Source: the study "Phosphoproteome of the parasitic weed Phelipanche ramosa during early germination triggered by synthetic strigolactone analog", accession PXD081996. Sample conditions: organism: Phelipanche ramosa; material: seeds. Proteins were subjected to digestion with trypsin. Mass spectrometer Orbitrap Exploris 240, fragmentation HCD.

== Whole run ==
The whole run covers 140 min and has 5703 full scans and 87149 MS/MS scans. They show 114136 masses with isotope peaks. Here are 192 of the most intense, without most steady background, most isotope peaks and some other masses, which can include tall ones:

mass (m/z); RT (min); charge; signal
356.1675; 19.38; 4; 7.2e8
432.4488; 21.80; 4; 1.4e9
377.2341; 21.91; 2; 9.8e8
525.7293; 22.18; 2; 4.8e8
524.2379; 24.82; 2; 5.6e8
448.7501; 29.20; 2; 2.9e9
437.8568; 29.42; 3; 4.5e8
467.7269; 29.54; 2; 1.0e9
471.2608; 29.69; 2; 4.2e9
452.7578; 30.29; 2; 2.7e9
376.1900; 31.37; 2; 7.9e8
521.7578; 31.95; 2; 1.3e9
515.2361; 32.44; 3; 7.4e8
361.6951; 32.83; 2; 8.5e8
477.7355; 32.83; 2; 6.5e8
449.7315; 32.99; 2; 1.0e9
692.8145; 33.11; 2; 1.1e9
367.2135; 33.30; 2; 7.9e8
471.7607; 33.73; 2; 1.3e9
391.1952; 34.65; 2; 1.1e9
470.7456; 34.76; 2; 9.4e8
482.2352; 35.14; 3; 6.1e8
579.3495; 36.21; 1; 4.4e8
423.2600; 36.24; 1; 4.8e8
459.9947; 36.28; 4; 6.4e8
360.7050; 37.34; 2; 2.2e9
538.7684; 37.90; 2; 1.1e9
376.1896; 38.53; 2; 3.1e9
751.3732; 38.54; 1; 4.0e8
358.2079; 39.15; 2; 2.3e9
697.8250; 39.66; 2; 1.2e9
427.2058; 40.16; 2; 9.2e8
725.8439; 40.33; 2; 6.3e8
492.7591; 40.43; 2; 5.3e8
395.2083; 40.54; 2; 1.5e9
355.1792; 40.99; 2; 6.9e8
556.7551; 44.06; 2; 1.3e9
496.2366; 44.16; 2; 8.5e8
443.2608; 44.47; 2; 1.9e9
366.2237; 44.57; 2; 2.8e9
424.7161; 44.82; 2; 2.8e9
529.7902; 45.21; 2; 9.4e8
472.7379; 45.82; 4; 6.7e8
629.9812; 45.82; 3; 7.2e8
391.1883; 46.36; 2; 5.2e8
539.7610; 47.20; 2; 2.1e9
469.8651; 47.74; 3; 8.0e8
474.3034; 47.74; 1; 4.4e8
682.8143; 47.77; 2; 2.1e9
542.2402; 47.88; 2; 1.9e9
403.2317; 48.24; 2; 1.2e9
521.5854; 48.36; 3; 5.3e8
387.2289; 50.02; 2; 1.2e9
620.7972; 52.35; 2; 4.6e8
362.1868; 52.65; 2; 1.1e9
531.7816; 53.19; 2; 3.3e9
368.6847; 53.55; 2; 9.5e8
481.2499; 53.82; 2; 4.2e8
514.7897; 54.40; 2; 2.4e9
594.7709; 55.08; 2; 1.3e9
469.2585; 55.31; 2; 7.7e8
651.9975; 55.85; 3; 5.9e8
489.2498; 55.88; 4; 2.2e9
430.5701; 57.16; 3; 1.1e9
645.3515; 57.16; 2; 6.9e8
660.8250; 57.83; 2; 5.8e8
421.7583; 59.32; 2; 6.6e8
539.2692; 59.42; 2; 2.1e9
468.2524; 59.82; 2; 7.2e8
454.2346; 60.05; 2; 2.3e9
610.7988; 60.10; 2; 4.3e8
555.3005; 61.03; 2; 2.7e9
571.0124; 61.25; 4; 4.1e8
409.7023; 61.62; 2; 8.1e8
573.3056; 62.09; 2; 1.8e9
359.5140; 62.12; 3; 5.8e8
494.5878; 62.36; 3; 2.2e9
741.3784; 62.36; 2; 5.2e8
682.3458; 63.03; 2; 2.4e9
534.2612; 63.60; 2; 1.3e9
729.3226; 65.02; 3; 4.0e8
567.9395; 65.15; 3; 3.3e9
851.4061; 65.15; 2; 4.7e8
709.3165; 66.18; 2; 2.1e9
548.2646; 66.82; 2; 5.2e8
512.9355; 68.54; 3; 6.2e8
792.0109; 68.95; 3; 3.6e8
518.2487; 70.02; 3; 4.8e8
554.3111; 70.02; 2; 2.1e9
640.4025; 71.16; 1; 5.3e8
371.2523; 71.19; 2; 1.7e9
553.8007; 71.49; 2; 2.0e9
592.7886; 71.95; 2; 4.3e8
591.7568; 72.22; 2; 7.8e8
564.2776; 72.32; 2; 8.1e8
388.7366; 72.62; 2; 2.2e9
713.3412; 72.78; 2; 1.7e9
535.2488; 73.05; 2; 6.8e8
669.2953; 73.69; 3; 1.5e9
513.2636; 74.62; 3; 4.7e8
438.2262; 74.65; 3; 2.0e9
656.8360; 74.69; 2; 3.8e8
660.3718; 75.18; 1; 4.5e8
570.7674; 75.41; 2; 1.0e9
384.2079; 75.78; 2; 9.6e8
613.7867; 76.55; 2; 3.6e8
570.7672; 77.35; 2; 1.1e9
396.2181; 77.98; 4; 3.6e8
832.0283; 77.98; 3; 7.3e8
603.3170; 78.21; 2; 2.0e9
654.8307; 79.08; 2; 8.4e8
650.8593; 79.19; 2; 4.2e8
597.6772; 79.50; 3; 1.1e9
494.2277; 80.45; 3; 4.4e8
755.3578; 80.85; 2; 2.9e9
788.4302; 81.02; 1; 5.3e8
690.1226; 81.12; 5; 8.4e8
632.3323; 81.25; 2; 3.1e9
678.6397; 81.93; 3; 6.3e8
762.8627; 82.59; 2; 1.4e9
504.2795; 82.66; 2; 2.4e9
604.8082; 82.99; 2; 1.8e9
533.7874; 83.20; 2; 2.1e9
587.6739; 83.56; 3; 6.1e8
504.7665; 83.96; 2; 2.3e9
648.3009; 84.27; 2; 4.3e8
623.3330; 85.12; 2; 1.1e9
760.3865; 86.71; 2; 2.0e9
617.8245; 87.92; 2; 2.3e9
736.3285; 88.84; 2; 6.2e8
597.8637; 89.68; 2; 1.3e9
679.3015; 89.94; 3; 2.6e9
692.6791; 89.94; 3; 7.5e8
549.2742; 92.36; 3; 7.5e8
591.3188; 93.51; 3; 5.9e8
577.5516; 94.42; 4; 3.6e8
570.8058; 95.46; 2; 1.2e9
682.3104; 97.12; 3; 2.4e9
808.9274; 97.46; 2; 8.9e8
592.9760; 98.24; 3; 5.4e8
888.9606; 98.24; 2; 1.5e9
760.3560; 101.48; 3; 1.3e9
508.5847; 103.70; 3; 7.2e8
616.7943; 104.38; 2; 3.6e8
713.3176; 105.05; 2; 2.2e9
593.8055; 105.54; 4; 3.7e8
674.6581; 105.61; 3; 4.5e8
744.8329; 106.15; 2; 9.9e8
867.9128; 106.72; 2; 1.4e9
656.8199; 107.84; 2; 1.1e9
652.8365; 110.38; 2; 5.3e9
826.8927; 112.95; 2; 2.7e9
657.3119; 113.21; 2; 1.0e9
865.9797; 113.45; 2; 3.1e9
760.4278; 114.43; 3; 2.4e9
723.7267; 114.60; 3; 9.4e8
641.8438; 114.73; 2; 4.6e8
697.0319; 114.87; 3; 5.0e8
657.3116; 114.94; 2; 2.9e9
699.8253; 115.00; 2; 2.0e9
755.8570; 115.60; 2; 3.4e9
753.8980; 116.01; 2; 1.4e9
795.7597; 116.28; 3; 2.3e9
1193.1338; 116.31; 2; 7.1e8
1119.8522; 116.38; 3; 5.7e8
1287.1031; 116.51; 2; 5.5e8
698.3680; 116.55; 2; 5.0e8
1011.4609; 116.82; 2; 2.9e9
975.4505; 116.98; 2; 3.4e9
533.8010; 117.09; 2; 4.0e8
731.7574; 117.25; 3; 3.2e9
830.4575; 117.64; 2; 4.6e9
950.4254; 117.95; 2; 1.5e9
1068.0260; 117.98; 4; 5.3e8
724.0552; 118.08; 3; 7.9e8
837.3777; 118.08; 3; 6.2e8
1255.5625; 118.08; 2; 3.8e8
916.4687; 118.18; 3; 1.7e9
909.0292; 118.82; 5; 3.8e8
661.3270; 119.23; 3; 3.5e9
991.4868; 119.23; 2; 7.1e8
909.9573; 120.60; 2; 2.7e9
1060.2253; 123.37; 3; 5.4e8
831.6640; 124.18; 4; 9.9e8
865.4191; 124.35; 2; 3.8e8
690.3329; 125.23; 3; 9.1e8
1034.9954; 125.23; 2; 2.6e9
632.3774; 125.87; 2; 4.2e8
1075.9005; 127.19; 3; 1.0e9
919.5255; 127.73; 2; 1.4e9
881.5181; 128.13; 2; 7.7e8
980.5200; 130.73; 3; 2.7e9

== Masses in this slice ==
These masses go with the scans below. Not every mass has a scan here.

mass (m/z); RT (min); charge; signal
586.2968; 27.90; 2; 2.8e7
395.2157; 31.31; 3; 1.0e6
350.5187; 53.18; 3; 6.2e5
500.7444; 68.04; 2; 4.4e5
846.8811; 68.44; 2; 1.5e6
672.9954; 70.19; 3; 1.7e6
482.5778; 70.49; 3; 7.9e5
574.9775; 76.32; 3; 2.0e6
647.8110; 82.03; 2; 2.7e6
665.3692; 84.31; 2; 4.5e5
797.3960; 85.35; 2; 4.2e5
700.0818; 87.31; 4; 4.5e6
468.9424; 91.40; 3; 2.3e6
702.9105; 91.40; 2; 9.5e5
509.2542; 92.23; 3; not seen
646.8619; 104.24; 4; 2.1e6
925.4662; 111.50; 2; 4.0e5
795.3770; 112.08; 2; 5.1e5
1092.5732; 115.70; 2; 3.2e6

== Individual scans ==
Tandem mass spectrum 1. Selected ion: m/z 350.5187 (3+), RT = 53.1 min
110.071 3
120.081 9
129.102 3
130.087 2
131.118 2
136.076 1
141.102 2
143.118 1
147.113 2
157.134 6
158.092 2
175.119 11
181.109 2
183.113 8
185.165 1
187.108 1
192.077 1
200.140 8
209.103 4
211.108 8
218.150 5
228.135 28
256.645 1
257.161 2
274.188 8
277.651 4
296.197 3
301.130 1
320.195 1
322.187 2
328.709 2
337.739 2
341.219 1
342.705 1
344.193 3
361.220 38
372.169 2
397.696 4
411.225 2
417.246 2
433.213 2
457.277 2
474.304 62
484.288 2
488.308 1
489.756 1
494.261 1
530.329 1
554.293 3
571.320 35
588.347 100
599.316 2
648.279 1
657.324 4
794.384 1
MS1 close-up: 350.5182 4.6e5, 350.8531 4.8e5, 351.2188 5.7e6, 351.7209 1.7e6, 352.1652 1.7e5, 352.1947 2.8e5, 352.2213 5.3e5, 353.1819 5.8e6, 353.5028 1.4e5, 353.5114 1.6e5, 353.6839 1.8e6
Hits:
1. ALAHYFEAK, probability 90%
Peak annotations:
mz,ion
147.11,y1
218.15,y2
494.26,y4
657.32,y5
794.38,y6
397.70,y6^2
433.21,y7^2
489.76,y8^2
129.10,y1-18
130.09,y1-17
200.14,y2-18
157.13,a2
110.07,imm(H)
120.08,imm(F)
136.08,imm(Y)

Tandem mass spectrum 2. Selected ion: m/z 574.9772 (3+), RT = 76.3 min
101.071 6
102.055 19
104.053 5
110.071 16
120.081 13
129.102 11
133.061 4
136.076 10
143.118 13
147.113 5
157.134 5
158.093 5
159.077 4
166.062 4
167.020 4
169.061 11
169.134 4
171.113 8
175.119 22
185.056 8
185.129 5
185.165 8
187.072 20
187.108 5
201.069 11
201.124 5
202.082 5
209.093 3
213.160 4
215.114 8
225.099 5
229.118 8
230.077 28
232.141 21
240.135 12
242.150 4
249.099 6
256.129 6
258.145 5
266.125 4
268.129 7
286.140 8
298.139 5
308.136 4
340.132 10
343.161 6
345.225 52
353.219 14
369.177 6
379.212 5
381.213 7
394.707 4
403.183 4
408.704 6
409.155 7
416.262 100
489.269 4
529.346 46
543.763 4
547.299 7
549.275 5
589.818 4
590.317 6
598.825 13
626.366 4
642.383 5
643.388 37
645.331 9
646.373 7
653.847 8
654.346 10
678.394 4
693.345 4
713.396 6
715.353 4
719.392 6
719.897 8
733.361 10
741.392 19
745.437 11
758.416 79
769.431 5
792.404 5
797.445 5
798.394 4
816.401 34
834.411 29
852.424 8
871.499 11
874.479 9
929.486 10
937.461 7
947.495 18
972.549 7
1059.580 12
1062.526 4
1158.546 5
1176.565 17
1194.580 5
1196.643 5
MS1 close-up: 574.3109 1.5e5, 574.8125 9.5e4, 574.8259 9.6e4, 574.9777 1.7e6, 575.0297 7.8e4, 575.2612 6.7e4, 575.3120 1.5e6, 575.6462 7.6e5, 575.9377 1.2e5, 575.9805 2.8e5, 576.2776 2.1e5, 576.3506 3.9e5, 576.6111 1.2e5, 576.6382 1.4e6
Hits:
1. EGVIQHSTIN[+0.9840]NLAIGR, probability 99%
Peak annotations:
mz,ion
175.12,y1
232.14,y2
345.23,y3
416.26,y4
529.35,y5
643.39,y6
758.42,y7
871.50,y8
972.55,y9
1059.58,y10
1196.64,y11
598.83,y11^2
719.39,y13^2
797.45,y15^2
187.07,b2
286.14,b3
852.42,b8
1194.58,b11
158.09,y1-17
215.11,y2-17
626.37,y6-17
741.39,y7-17
589.82,y11-18^2
590.32,y11-17^2
653.85,y12-18^2
169.06,b2-18
268.13,b3-18
381.21,b4-18
733.36,b7-18
834.41,b8-18
947.50,b9-18
1062.53,b10-18
1176.57,b11-18
645.33,b12-18^2
102.06,a1
159.08,a2
258.15,a3
143.12,int(IG-28)
157.13,int(LA-28)
171.11,int(IG)
185.13,int(LA)
185.17,int(VI-28)
201.12,int(IN[+0.9840]-28)
202.08,int(N[+0.9840]N-28)
213.16,int(VI)
225.10,int(HS)
229.12,int(IN[+0.9840])
230.08,int(N[+0.9840]N)
242.15,int(IQ)
266.13,int(QH)
343.16,int(IN[+0.9840]N)
379.21,int(IQH)
101.07,imm(Q)
110.07,imm(H)
654.35,y12-18^2+i
719.90,y13^2+i

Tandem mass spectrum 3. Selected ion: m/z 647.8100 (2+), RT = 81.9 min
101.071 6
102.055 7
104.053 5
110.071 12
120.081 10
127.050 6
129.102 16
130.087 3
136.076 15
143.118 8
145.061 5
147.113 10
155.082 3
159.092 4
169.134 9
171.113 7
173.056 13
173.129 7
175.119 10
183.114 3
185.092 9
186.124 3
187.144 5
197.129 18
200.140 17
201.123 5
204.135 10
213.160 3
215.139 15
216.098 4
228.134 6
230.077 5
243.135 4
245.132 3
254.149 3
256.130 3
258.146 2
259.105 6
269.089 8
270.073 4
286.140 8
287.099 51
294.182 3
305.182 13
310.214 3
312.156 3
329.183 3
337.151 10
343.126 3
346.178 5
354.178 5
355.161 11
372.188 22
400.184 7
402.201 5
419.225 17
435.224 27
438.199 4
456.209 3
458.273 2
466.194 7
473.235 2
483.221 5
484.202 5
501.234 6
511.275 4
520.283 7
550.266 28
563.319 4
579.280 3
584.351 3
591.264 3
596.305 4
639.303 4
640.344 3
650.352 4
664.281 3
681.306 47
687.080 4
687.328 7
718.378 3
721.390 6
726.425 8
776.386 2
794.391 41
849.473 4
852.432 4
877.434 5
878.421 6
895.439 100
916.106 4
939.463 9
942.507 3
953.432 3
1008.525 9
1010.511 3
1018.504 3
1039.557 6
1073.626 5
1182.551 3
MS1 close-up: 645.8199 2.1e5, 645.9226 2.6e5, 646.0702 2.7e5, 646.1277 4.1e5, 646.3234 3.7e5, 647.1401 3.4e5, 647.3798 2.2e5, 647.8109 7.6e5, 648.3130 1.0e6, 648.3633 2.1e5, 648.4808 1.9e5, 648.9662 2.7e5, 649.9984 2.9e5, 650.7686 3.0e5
Hits:
1. GDNITLMMNTGK, probability 99%
Peak annotations:
mz,ion
147.11,y1
204.14,y2
305.18,y3
419.23,y4
550.27,y5
681.31,y6
794.39,y7
895.44,y8
1008.53,y9
173.06,b2
287.10,b3
400.18,b4
501.23,b5
129.10,y1-18
130.09,y1-17
186.12,y2-18
402.20,y4-17
664.28,y6-17
776.39,y7-18
877.43,y8-18
269.09,b3-18
270.07,b3-17
483.22,b5-18
484.20,b5-17
596.31,b6-18
145.06,a2
259.11,a3
372.19,a4
473.24,a5
639.30,prec-17^2
187.14,int(IT-28)
197.13,int(IT-18)
200.14,int(NI-28)
215.14,int(IT)
216.10,int(NT)
228.13,int(NI)
230.08,int(DN)
245.13,int(LM)
329.18,int(NIT)
346.18,int(TLM)
104.05,imm(M)

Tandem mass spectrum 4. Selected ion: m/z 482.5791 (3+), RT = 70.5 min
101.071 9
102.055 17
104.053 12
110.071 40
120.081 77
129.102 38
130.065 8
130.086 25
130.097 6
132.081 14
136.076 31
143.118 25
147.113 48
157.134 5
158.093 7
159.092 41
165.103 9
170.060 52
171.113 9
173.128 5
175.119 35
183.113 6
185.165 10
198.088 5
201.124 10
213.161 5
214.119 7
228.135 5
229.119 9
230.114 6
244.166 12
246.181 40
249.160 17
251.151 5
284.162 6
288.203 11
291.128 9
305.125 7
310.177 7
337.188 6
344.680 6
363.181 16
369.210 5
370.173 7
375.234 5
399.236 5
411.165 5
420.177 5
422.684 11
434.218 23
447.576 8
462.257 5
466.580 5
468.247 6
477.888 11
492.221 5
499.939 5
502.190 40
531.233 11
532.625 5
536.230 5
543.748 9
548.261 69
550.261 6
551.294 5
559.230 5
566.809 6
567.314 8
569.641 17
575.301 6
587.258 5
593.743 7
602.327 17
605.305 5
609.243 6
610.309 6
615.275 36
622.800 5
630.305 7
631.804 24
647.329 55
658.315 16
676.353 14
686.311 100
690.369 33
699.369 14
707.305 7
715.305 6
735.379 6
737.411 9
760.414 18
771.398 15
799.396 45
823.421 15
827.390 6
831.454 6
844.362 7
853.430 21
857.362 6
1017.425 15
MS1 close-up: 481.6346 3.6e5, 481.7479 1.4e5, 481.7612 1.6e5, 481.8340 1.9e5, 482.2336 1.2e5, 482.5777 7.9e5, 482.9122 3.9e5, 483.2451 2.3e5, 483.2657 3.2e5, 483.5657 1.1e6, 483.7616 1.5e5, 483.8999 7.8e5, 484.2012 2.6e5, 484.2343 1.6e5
Hits:
1. RDDDIAIVNAGMR, probability 99%
Peak annotations:
mz,ion
175.12,y1
363.18,y3
434.22,y4
548.26,y5
647.33,y6
760.41,y7
831.45,y8
502.19,b4
615.28,b5
686.31,b6
799.40,b7
158.09,y1-17
531.23,y5-17
630.31,y6-17
658.32,a6
771.40,a7
104.05,imm(M)

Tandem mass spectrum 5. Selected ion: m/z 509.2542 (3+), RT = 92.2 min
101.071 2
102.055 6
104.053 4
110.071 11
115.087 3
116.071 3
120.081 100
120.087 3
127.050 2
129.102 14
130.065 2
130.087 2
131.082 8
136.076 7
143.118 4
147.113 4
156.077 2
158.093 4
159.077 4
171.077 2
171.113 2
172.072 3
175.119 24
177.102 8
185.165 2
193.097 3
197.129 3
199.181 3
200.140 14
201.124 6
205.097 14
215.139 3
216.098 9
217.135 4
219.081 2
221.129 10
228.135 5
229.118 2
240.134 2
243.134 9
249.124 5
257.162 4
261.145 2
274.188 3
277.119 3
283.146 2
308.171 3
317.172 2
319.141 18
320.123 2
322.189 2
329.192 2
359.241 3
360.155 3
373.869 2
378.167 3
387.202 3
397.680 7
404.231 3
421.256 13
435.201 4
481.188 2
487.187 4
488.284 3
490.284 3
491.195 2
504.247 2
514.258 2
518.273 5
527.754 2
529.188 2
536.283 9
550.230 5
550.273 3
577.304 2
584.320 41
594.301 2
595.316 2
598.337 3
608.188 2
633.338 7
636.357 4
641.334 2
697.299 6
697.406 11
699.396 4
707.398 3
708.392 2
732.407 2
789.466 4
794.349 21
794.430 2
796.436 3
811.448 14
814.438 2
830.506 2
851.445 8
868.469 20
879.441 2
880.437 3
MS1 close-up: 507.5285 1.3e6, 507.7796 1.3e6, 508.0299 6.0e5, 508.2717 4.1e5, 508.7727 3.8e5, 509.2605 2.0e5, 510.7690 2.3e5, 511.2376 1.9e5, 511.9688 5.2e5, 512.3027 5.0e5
Hits:
1. AVHLDPVPFDMER, probability 99%
Peak annotations:
mz,ion
175.12,y1
435.20,y3
550.23,y4
697.30,y5
794.35,y6
397.68,y6^2
171.11,b2
308.17,b3
421.26,b4
536.28,b5
633.34,b6
317.17,b6^2
732.41,b7
158.09,y1-17
518.27,b5-18
811.45,b8-18
143.12,a2
360.16,int(PFD)
491.20,int(PFDM)
102.06,imm(E)
104.05,imm(M)
110.07,imm(H)
120.08,imm(F)

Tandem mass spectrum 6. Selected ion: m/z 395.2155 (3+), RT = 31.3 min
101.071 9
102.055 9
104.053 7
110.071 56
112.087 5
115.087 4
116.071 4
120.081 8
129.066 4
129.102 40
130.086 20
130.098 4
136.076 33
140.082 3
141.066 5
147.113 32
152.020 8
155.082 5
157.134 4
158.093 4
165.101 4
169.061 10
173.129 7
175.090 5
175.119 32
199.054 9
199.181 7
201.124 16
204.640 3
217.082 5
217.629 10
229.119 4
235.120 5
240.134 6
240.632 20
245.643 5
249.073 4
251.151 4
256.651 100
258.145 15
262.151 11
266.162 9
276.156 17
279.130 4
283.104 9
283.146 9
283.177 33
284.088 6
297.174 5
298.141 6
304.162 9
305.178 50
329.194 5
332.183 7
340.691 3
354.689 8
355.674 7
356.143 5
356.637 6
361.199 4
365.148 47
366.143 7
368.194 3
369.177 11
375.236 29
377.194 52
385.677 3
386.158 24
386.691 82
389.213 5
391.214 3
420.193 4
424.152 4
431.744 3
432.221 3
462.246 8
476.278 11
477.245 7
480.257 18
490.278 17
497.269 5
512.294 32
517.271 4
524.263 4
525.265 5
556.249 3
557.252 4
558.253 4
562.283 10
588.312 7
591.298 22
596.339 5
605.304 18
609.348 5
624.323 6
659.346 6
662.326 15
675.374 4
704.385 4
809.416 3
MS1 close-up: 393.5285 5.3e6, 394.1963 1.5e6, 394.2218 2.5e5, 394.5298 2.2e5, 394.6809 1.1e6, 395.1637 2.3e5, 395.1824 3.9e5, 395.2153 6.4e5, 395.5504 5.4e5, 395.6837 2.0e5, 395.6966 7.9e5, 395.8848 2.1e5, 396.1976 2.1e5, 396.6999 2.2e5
Hits:
1. HKVDIDTVEK, probability 99%
Peak annotations:
mz,ion
147.11,y1
276.16,y2
591.30,y5
704.39,y6
266.16,b2
480.26,b4
240.63,b4^2
297.17,b5^2
354.69,b6^2
809.42,b7
129.10,y1-18
130.09,y1-17
258.15,y2-18
462.25,b4-18
389.21,prec-18^3
102.06,imm(E)
110.07,imm(H)

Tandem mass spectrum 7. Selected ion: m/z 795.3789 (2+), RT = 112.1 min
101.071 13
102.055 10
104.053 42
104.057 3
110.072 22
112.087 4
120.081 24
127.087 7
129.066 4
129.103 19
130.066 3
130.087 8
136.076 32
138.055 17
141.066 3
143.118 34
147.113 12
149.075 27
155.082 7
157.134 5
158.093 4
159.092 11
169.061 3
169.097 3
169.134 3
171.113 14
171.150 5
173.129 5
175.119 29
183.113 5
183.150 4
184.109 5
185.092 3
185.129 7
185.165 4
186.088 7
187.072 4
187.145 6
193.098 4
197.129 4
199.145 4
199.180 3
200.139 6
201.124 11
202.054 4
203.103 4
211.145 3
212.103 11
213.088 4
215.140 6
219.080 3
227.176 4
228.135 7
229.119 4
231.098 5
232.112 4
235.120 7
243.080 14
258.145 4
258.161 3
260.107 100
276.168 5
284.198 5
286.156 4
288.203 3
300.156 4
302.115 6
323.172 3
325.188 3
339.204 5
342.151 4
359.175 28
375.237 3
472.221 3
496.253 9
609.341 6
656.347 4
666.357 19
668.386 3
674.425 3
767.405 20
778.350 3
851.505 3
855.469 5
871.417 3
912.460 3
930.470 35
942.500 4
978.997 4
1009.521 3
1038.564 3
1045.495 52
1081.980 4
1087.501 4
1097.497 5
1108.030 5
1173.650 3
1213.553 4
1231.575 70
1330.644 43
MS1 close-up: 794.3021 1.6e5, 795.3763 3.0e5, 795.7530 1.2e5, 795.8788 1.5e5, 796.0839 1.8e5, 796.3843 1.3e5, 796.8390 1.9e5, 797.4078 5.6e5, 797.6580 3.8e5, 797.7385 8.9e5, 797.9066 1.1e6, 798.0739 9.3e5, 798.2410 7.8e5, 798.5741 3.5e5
Hits:
1. MQVWDYTGLGYTR, probability 99%
Peak annotations:
mz,ion
175.12,y1
276.17,y2
496.25,y4
609.34,y5
666.36,y6
767.41,y7
930.47,y8
1045.50,y9
1231.58,y10
1330.64,y11
260.11,b2
359.18,b3
158.09,y1-17
912.46,y8-18
243.08,b2-17
342.15,b3-17
232.11,a2
143.12,int(GL-28)
171.11,int(GL)
200.14,int(QV-28)
228.14,int(QV)
258.16,int(VW-28)
286.16,int(VW)
302.12,int(WD)
101.07,imm(Q)
104.05,imm(M)
112.09,imm(R-17)
136.08,imm(Y)
159.09,imm(W)

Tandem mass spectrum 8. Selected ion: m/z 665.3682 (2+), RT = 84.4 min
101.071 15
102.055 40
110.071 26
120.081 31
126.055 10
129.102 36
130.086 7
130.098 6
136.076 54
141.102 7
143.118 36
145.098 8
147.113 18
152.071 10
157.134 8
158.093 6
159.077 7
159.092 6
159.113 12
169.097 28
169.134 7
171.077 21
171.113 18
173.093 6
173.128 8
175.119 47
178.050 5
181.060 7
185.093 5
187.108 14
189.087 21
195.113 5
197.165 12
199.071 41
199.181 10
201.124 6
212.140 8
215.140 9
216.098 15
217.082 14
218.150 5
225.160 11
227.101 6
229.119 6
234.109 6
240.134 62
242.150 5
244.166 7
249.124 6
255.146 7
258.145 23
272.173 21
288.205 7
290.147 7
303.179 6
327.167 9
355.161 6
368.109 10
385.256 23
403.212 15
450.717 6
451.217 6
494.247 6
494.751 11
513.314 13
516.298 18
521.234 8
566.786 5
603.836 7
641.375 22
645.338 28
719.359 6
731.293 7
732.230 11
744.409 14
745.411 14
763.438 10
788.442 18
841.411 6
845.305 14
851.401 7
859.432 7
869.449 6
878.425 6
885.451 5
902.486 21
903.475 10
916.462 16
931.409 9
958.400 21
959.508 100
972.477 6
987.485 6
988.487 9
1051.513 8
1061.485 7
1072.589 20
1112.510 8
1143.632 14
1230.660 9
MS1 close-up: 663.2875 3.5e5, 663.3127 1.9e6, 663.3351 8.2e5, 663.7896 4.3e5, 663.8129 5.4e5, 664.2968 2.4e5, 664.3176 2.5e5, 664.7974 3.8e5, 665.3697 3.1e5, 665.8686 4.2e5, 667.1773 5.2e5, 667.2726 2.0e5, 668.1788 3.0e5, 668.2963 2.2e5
Hits:
1. VSALGNFQQPLR, probability 99%
Peak annotations:
mz,ion
175.12,y1
288.21,y2
385.26,y3
513.31,y4
641.38,y5
788.44,y6
902.49,y7
959.51,y8
1072.59,y9
1143.63,y10
1230.66,y11
187.11,b2
258.15,b3
158.09,y1-17
885.45,y7-17
169.10,b2-18
240.13,b3-18
159.11,a2
242.15,int(ALG)
101.07,imm(Q)
120.08,imm(F)

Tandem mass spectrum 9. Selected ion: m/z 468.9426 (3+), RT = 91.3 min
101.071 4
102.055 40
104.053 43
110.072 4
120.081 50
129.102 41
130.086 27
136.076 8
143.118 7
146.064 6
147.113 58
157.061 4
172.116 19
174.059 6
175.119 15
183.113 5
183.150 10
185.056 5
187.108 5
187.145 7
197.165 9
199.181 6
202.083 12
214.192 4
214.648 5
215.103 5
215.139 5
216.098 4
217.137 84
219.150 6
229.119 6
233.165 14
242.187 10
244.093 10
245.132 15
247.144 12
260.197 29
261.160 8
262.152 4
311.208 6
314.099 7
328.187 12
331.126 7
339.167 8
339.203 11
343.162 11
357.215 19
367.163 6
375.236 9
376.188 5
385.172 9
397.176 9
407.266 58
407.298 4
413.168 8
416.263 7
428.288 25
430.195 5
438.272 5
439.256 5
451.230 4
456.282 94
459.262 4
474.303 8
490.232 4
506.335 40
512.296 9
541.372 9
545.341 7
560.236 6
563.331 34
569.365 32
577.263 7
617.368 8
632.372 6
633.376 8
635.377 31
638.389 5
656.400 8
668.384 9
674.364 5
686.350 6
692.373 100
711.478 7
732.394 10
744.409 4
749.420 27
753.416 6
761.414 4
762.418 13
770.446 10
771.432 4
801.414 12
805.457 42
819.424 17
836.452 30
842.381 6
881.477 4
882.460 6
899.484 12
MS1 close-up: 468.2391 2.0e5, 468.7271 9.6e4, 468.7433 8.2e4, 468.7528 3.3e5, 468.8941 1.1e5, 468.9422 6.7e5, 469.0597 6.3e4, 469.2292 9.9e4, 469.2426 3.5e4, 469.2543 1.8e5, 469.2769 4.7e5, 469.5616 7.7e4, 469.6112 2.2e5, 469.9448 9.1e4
Hits:
1. KLDVLSNEVFIK, probability 99%
Peak annotations:
mz,ion
147.11,y1
260.20,y2
407.27,y3
506.34,y4
635.38,y5
749.42,y6
836.45,y7
242.19,b2
357.22,b3
456.28,b4
569.37,b5
656.40,b6
770.45,b7
899.48,b8
129.10,y1-18
130.09,y1-17
617.37,y5-18
732.39,y6-17
819.42,y7-17
339.20,b3-18
438.27,b4-18
439.26,b4-17
638.39,b6-18
753.42,b7-17
881.48,b8-18
882.46,b8-17
214.19,a2
428.29,a4
541.37,a5
187.11,int(DV-28)
202.08,int(SN)
215.10,int(DV)
216.10,int(NE-28)
219.15,int(VF-28)
229.12,int(LD)
233.17,int(FI-28)
244.09,int(NE)
247.14,int(VF)
261.16,int(FI)
328.19,int(LDV)
331.13,int(SNE)
343.16,int(NEV)
376.19,int(EVF)
430.20,int(SNEV)
490.23,int(NEVF)
102.06,imm(E)
120.08,imm(F)

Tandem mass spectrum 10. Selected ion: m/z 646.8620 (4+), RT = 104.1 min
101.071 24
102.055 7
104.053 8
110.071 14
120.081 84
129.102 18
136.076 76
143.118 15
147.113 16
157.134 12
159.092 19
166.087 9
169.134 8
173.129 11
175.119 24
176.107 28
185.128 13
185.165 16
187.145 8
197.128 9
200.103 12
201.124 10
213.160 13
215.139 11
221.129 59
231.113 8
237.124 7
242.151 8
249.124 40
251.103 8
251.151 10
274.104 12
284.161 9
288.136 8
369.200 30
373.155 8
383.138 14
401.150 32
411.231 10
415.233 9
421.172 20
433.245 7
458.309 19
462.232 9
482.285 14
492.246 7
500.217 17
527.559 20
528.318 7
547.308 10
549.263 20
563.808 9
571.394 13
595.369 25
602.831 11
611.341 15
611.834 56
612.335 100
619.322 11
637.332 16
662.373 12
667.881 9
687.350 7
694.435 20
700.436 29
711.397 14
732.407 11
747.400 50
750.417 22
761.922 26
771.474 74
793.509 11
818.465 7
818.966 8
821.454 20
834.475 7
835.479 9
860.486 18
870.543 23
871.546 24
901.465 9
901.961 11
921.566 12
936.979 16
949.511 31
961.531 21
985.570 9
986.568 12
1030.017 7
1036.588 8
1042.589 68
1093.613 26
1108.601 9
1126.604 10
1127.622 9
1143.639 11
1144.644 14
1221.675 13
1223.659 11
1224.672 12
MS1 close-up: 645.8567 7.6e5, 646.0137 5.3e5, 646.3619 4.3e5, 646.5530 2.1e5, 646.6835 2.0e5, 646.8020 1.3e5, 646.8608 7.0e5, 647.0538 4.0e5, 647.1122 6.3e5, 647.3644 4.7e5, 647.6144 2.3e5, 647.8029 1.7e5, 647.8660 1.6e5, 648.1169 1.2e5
Hits: not identified

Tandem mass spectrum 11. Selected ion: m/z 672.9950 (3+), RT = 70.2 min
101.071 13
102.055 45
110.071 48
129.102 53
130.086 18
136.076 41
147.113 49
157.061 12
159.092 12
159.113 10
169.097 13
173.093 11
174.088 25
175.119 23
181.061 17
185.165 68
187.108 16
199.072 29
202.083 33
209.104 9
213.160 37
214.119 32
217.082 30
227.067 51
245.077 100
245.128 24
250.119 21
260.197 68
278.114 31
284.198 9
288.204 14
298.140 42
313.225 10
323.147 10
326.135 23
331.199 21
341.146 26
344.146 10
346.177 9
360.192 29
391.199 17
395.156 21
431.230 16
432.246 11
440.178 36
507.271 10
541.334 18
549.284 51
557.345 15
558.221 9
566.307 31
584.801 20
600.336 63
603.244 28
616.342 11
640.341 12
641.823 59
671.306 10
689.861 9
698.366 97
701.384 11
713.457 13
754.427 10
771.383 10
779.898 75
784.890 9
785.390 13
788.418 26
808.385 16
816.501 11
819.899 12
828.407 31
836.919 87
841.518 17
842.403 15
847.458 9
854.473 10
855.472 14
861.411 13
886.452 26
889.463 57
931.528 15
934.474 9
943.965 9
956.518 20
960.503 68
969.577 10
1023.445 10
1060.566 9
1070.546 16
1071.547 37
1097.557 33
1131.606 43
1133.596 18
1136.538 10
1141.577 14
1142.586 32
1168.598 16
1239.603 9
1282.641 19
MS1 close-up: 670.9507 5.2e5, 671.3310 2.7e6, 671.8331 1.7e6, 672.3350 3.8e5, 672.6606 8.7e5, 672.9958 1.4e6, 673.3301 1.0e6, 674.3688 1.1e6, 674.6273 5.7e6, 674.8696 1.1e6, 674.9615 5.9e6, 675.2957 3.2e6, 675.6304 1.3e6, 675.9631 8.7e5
Hits:
1. EDVNYINAHATSTPAGDLK via the M+1 peak, probability 99%
Peak annotations:
mz,ion
147.11,y1
260.20,y2
432.25,y4
600.34,y6
701.38,y7
788.42,y8
889.46,y9
960.50,y10
1097.56,y11
549.28,y11^2
1168.60,y12
584.80,y12^2
1282.64,y13
641.82,y13^2
698.37,y14^2
779.90,y15^2
836.92,y16^2
886.45,y17^2
943.97,y18^2
245.08,b2
344.15,b3
129.10,y1-18
130.09,y1-17
771.38,y8-17
828.41,y16-17^2
227.07,b2-18
326.14,b3-18
440.18,b4-18
603.24,b5-18
102.06,a1
217.08,a2
169.10,int(PA)
173.09,int(AT)
209.10,int(AH)
214.12,int(VN)
250.12,int(NY-28)
278.11,int(NY)
323.15,int(NAH)
341.15,int(PAGD)
391.20,int(NYI)
110.07,imm(H)
136.08,imm(Y)

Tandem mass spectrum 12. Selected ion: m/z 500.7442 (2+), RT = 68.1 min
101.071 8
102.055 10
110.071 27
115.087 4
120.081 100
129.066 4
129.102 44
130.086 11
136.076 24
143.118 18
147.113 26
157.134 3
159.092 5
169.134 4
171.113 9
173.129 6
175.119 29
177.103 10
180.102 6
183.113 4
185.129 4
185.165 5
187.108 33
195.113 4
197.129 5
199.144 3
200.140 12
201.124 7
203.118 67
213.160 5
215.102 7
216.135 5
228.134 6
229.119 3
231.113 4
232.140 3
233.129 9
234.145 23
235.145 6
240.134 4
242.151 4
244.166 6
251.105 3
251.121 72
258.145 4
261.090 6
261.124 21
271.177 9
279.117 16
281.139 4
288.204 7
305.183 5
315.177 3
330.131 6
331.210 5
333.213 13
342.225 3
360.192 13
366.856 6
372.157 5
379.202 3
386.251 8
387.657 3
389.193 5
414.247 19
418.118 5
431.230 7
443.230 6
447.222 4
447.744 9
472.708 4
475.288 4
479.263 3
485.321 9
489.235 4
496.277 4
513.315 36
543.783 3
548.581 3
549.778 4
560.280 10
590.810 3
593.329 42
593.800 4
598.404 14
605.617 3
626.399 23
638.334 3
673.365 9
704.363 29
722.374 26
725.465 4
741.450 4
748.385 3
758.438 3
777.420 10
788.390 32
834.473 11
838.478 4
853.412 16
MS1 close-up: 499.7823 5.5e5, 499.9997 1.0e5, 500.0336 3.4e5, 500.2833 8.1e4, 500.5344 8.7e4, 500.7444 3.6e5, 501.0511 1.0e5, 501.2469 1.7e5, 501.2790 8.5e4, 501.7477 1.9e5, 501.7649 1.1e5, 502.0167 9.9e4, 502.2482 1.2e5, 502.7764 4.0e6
Hits:
1. FMEPYVSK, probability 99%
Peak annotations:
mz,ion
147.11,y1
234.15,y2
333.21,y3
496.28,y4
593.33,y5
722.37,y6
853.41,y7
279.12,b2
129.10,y1-18
130.09,y1-17
216.14,y2-18
704.36,y6-18
251.12,a2
360.19,int(PYV)
447.22,int(PYVS)
489.24,int(EPYV)
102.06,imm(E)
120.08,imm(F)
136.08,imm(Y)

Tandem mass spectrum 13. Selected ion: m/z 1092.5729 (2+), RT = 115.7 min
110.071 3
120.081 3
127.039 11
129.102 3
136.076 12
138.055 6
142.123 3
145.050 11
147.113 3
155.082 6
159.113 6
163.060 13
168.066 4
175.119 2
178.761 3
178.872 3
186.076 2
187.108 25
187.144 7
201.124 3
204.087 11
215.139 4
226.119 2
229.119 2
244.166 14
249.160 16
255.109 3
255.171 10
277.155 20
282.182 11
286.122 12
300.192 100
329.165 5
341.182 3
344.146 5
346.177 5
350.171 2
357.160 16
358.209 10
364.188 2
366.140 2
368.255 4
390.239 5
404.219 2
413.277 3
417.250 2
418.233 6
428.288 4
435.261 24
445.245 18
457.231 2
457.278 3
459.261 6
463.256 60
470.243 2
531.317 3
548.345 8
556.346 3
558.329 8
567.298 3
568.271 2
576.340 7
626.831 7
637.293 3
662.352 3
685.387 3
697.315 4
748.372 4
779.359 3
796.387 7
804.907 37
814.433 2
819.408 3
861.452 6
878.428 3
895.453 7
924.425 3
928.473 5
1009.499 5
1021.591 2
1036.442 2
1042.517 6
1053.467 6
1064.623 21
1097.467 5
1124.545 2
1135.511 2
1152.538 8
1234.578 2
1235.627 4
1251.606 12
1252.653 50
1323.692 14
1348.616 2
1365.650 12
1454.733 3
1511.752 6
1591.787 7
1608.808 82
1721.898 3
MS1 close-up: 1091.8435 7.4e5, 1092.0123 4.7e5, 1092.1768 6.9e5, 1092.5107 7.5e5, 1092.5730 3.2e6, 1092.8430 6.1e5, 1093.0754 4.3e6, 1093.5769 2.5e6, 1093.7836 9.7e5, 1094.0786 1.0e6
Hits: unidentified

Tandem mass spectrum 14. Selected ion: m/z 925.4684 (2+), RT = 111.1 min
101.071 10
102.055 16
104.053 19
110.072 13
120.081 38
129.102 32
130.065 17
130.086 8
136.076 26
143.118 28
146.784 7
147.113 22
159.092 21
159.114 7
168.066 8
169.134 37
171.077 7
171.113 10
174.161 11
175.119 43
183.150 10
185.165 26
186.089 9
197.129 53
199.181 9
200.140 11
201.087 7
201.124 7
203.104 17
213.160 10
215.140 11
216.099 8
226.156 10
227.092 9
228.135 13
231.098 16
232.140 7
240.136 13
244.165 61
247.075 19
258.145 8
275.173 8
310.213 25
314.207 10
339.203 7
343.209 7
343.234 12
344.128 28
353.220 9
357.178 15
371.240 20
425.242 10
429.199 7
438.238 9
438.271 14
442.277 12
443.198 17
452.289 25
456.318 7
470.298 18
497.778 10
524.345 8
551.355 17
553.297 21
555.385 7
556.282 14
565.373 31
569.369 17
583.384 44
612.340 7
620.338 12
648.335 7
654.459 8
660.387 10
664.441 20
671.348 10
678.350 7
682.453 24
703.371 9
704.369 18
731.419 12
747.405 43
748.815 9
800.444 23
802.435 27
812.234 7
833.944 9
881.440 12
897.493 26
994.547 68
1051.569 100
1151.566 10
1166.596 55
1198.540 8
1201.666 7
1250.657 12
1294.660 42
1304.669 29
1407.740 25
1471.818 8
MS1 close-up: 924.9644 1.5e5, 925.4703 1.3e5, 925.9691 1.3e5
Hits:
1. DMPVLQDGPPPGGFAPVR, probability 99%
Peak annotations:
mz,ion
175.12,y1
371.24,y3
442.28,y4
800.44,y8
897.49,y9
994.55,y10
497.78,y10^2
1051.57,y11
1166.60,y12
1294.66,y13
1407.74,y14
704.37,y14^2
802.44,y16^2
247.08,b2
344.13,b3
443.20,b4
556.28,b5
310.21,int(PVL)
357.18,int(LQD)
438.27,int(PVLQ)
553.30,int(PVLQD)
101.07,imm(Q)
104.05,imm(M)
120.08,imm(F)

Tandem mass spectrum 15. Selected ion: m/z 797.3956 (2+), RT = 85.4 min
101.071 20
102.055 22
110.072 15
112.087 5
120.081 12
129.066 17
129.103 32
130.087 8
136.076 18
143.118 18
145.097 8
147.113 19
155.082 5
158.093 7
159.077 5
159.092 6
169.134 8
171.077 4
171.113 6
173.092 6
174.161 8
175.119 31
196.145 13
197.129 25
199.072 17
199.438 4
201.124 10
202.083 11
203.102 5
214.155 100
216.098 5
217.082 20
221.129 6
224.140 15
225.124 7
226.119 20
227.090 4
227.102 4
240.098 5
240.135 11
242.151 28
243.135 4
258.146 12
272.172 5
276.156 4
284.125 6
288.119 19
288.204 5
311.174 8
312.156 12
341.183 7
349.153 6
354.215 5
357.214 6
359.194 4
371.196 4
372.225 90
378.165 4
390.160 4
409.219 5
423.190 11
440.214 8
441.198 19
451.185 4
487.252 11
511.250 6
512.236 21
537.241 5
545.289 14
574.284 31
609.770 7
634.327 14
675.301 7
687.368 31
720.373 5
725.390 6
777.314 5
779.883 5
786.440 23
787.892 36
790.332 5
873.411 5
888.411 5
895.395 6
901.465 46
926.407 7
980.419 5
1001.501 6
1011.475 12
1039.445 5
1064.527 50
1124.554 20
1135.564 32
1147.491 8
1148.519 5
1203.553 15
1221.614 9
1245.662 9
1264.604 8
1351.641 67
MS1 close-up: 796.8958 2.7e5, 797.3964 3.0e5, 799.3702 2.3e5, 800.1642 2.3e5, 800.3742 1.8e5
Hits:
1. QISEAYDVLSDPQK via the M+1 peak, probability 99%
Peak annotations:
mz,ion
147.11,y1
372.23,y3
487.25,y4
574.28,y5
687.37,y6
786.44,y7
901.47,y8
1064.53,y9
1135.56,y10
1264.60,y11
1351.64,y12
242.15,b2
129.10,y1-18
130.09,y1-17
258.15,y2-17
354.22,y3-18
224.14,b2-18
225.12,b2-17
311.17,b3-18
312.16,b3-17
440.21,b4-18
441.20,b4-17
511.25,b5-18
512.24,b5-17
675.30,b6-17
790.33,b7-17
888.41,b8-18
1001.50,b9-18
1203.55,b11-18
101.07,a1
214.16,a2
787.89,prec-18^2
199.07,int(SE-18)
201.12,int(IS)
217.08,int(SE)
226.12,int(PQ)
288.12,int(SEA)
378.17,int(YDV)
451.19,int(SEAY)
102.06,imm(E)
136.08,imm(Y)

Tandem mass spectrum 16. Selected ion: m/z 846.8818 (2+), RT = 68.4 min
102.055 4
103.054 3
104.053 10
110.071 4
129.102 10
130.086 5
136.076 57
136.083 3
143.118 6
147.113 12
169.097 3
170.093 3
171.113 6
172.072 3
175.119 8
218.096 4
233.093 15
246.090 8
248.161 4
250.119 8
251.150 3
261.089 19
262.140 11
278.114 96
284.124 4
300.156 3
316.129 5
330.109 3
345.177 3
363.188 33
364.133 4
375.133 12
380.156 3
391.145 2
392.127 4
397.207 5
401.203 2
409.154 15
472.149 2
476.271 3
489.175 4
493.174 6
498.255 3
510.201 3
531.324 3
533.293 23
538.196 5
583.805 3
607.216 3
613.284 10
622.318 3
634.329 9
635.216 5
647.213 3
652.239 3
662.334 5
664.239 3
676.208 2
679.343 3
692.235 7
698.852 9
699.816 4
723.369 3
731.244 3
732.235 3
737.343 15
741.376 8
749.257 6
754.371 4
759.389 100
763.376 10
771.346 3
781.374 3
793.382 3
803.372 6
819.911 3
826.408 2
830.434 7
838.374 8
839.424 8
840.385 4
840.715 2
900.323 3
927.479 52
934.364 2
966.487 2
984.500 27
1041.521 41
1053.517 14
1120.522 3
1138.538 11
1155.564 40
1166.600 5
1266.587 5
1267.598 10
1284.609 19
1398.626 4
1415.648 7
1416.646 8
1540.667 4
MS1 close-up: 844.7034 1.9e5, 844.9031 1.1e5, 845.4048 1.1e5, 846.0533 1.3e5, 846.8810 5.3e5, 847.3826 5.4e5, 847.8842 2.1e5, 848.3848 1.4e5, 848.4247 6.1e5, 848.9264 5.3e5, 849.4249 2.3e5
Hits:
1. YNMENGGPAPEGITN[+0.9840]K, probability 99%
Peak annotations:
mz,ion
147.11,y1
262.14,y2
363.19,y3
476.27,y4
533.29,y5
662.33,y6
759.39,y7
927.48,y9
984.50,y10
1041.52,y11
1155.56,y12
1284.61,y13
1415.65,y14
278.11,b2
409.15,b3
538.20,b4
652.24,b5
934.36,b9
129.10,y1-18
130.09,y1-17
345.18,y3-18
741.38,y7-18
966.49,y10-18
1138.54,y12-17
1266.59,y13-18
1398.63,y14-17
699.82,y14-17^2
261.09,b2-17
391.15,b3-18
392.13,b3-17
635.22,b5-17
692.24,b6-17
749.26,b7-17
250.12,a2
510.20,a4
838.37,prec-17^2
143.12,int(GI-28)
169.10,int(PA)
171.11,int(GI)
172.07,int(NG)
218.10,int(NM-28)
246.09,int(NM)
284.12,int(PEG)
300.16,int(EGI)
375.13,int(NME)
397.21,int(PEGI)
401.20,int(EGIT)
489.18,int(NMEN)
498.26,int(PEGIT)
613.28,int(PEGITN[+0.9840])
102.06,imm(E)
104.05,imm(M)
136.08,imm(Y)
1416.65,y14+i

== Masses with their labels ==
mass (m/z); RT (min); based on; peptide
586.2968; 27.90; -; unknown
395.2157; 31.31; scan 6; HKVDIDTVEK
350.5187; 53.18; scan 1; ALAHYFEAK
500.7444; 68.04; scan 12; FMEPYVSK
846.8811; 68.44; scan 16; YNMENGGPAPEGITN[+0.9840]K
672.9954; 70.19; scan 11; EDVNYINAHATSTPAGDLK via the M+1 peak
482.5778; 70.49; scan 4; RDDDIAIVNAGMR
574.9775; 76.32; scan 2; EGVIQHSTIN[+0.9840]NLAIGR
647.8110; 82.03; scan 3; GDNITLMMNTGK
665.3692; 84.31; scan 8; VSALGNFQQPLR
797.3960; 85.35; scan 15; QISEAYDVLSDPQK via the M+1 peak
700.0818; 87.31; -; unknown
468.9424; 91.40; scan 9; KLDVLSNEVFIK
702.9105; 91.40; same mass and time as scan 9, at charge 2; KLDVLSNEVFIK
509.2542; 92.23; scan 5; AVHLDPVPFDMER
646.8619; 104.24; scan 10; unknown
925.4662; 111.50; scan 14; DMPVLQDGPPPGGFAPVR
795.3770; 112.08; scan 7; MQVWDYTGLGYTR
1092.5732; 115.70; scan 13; unknown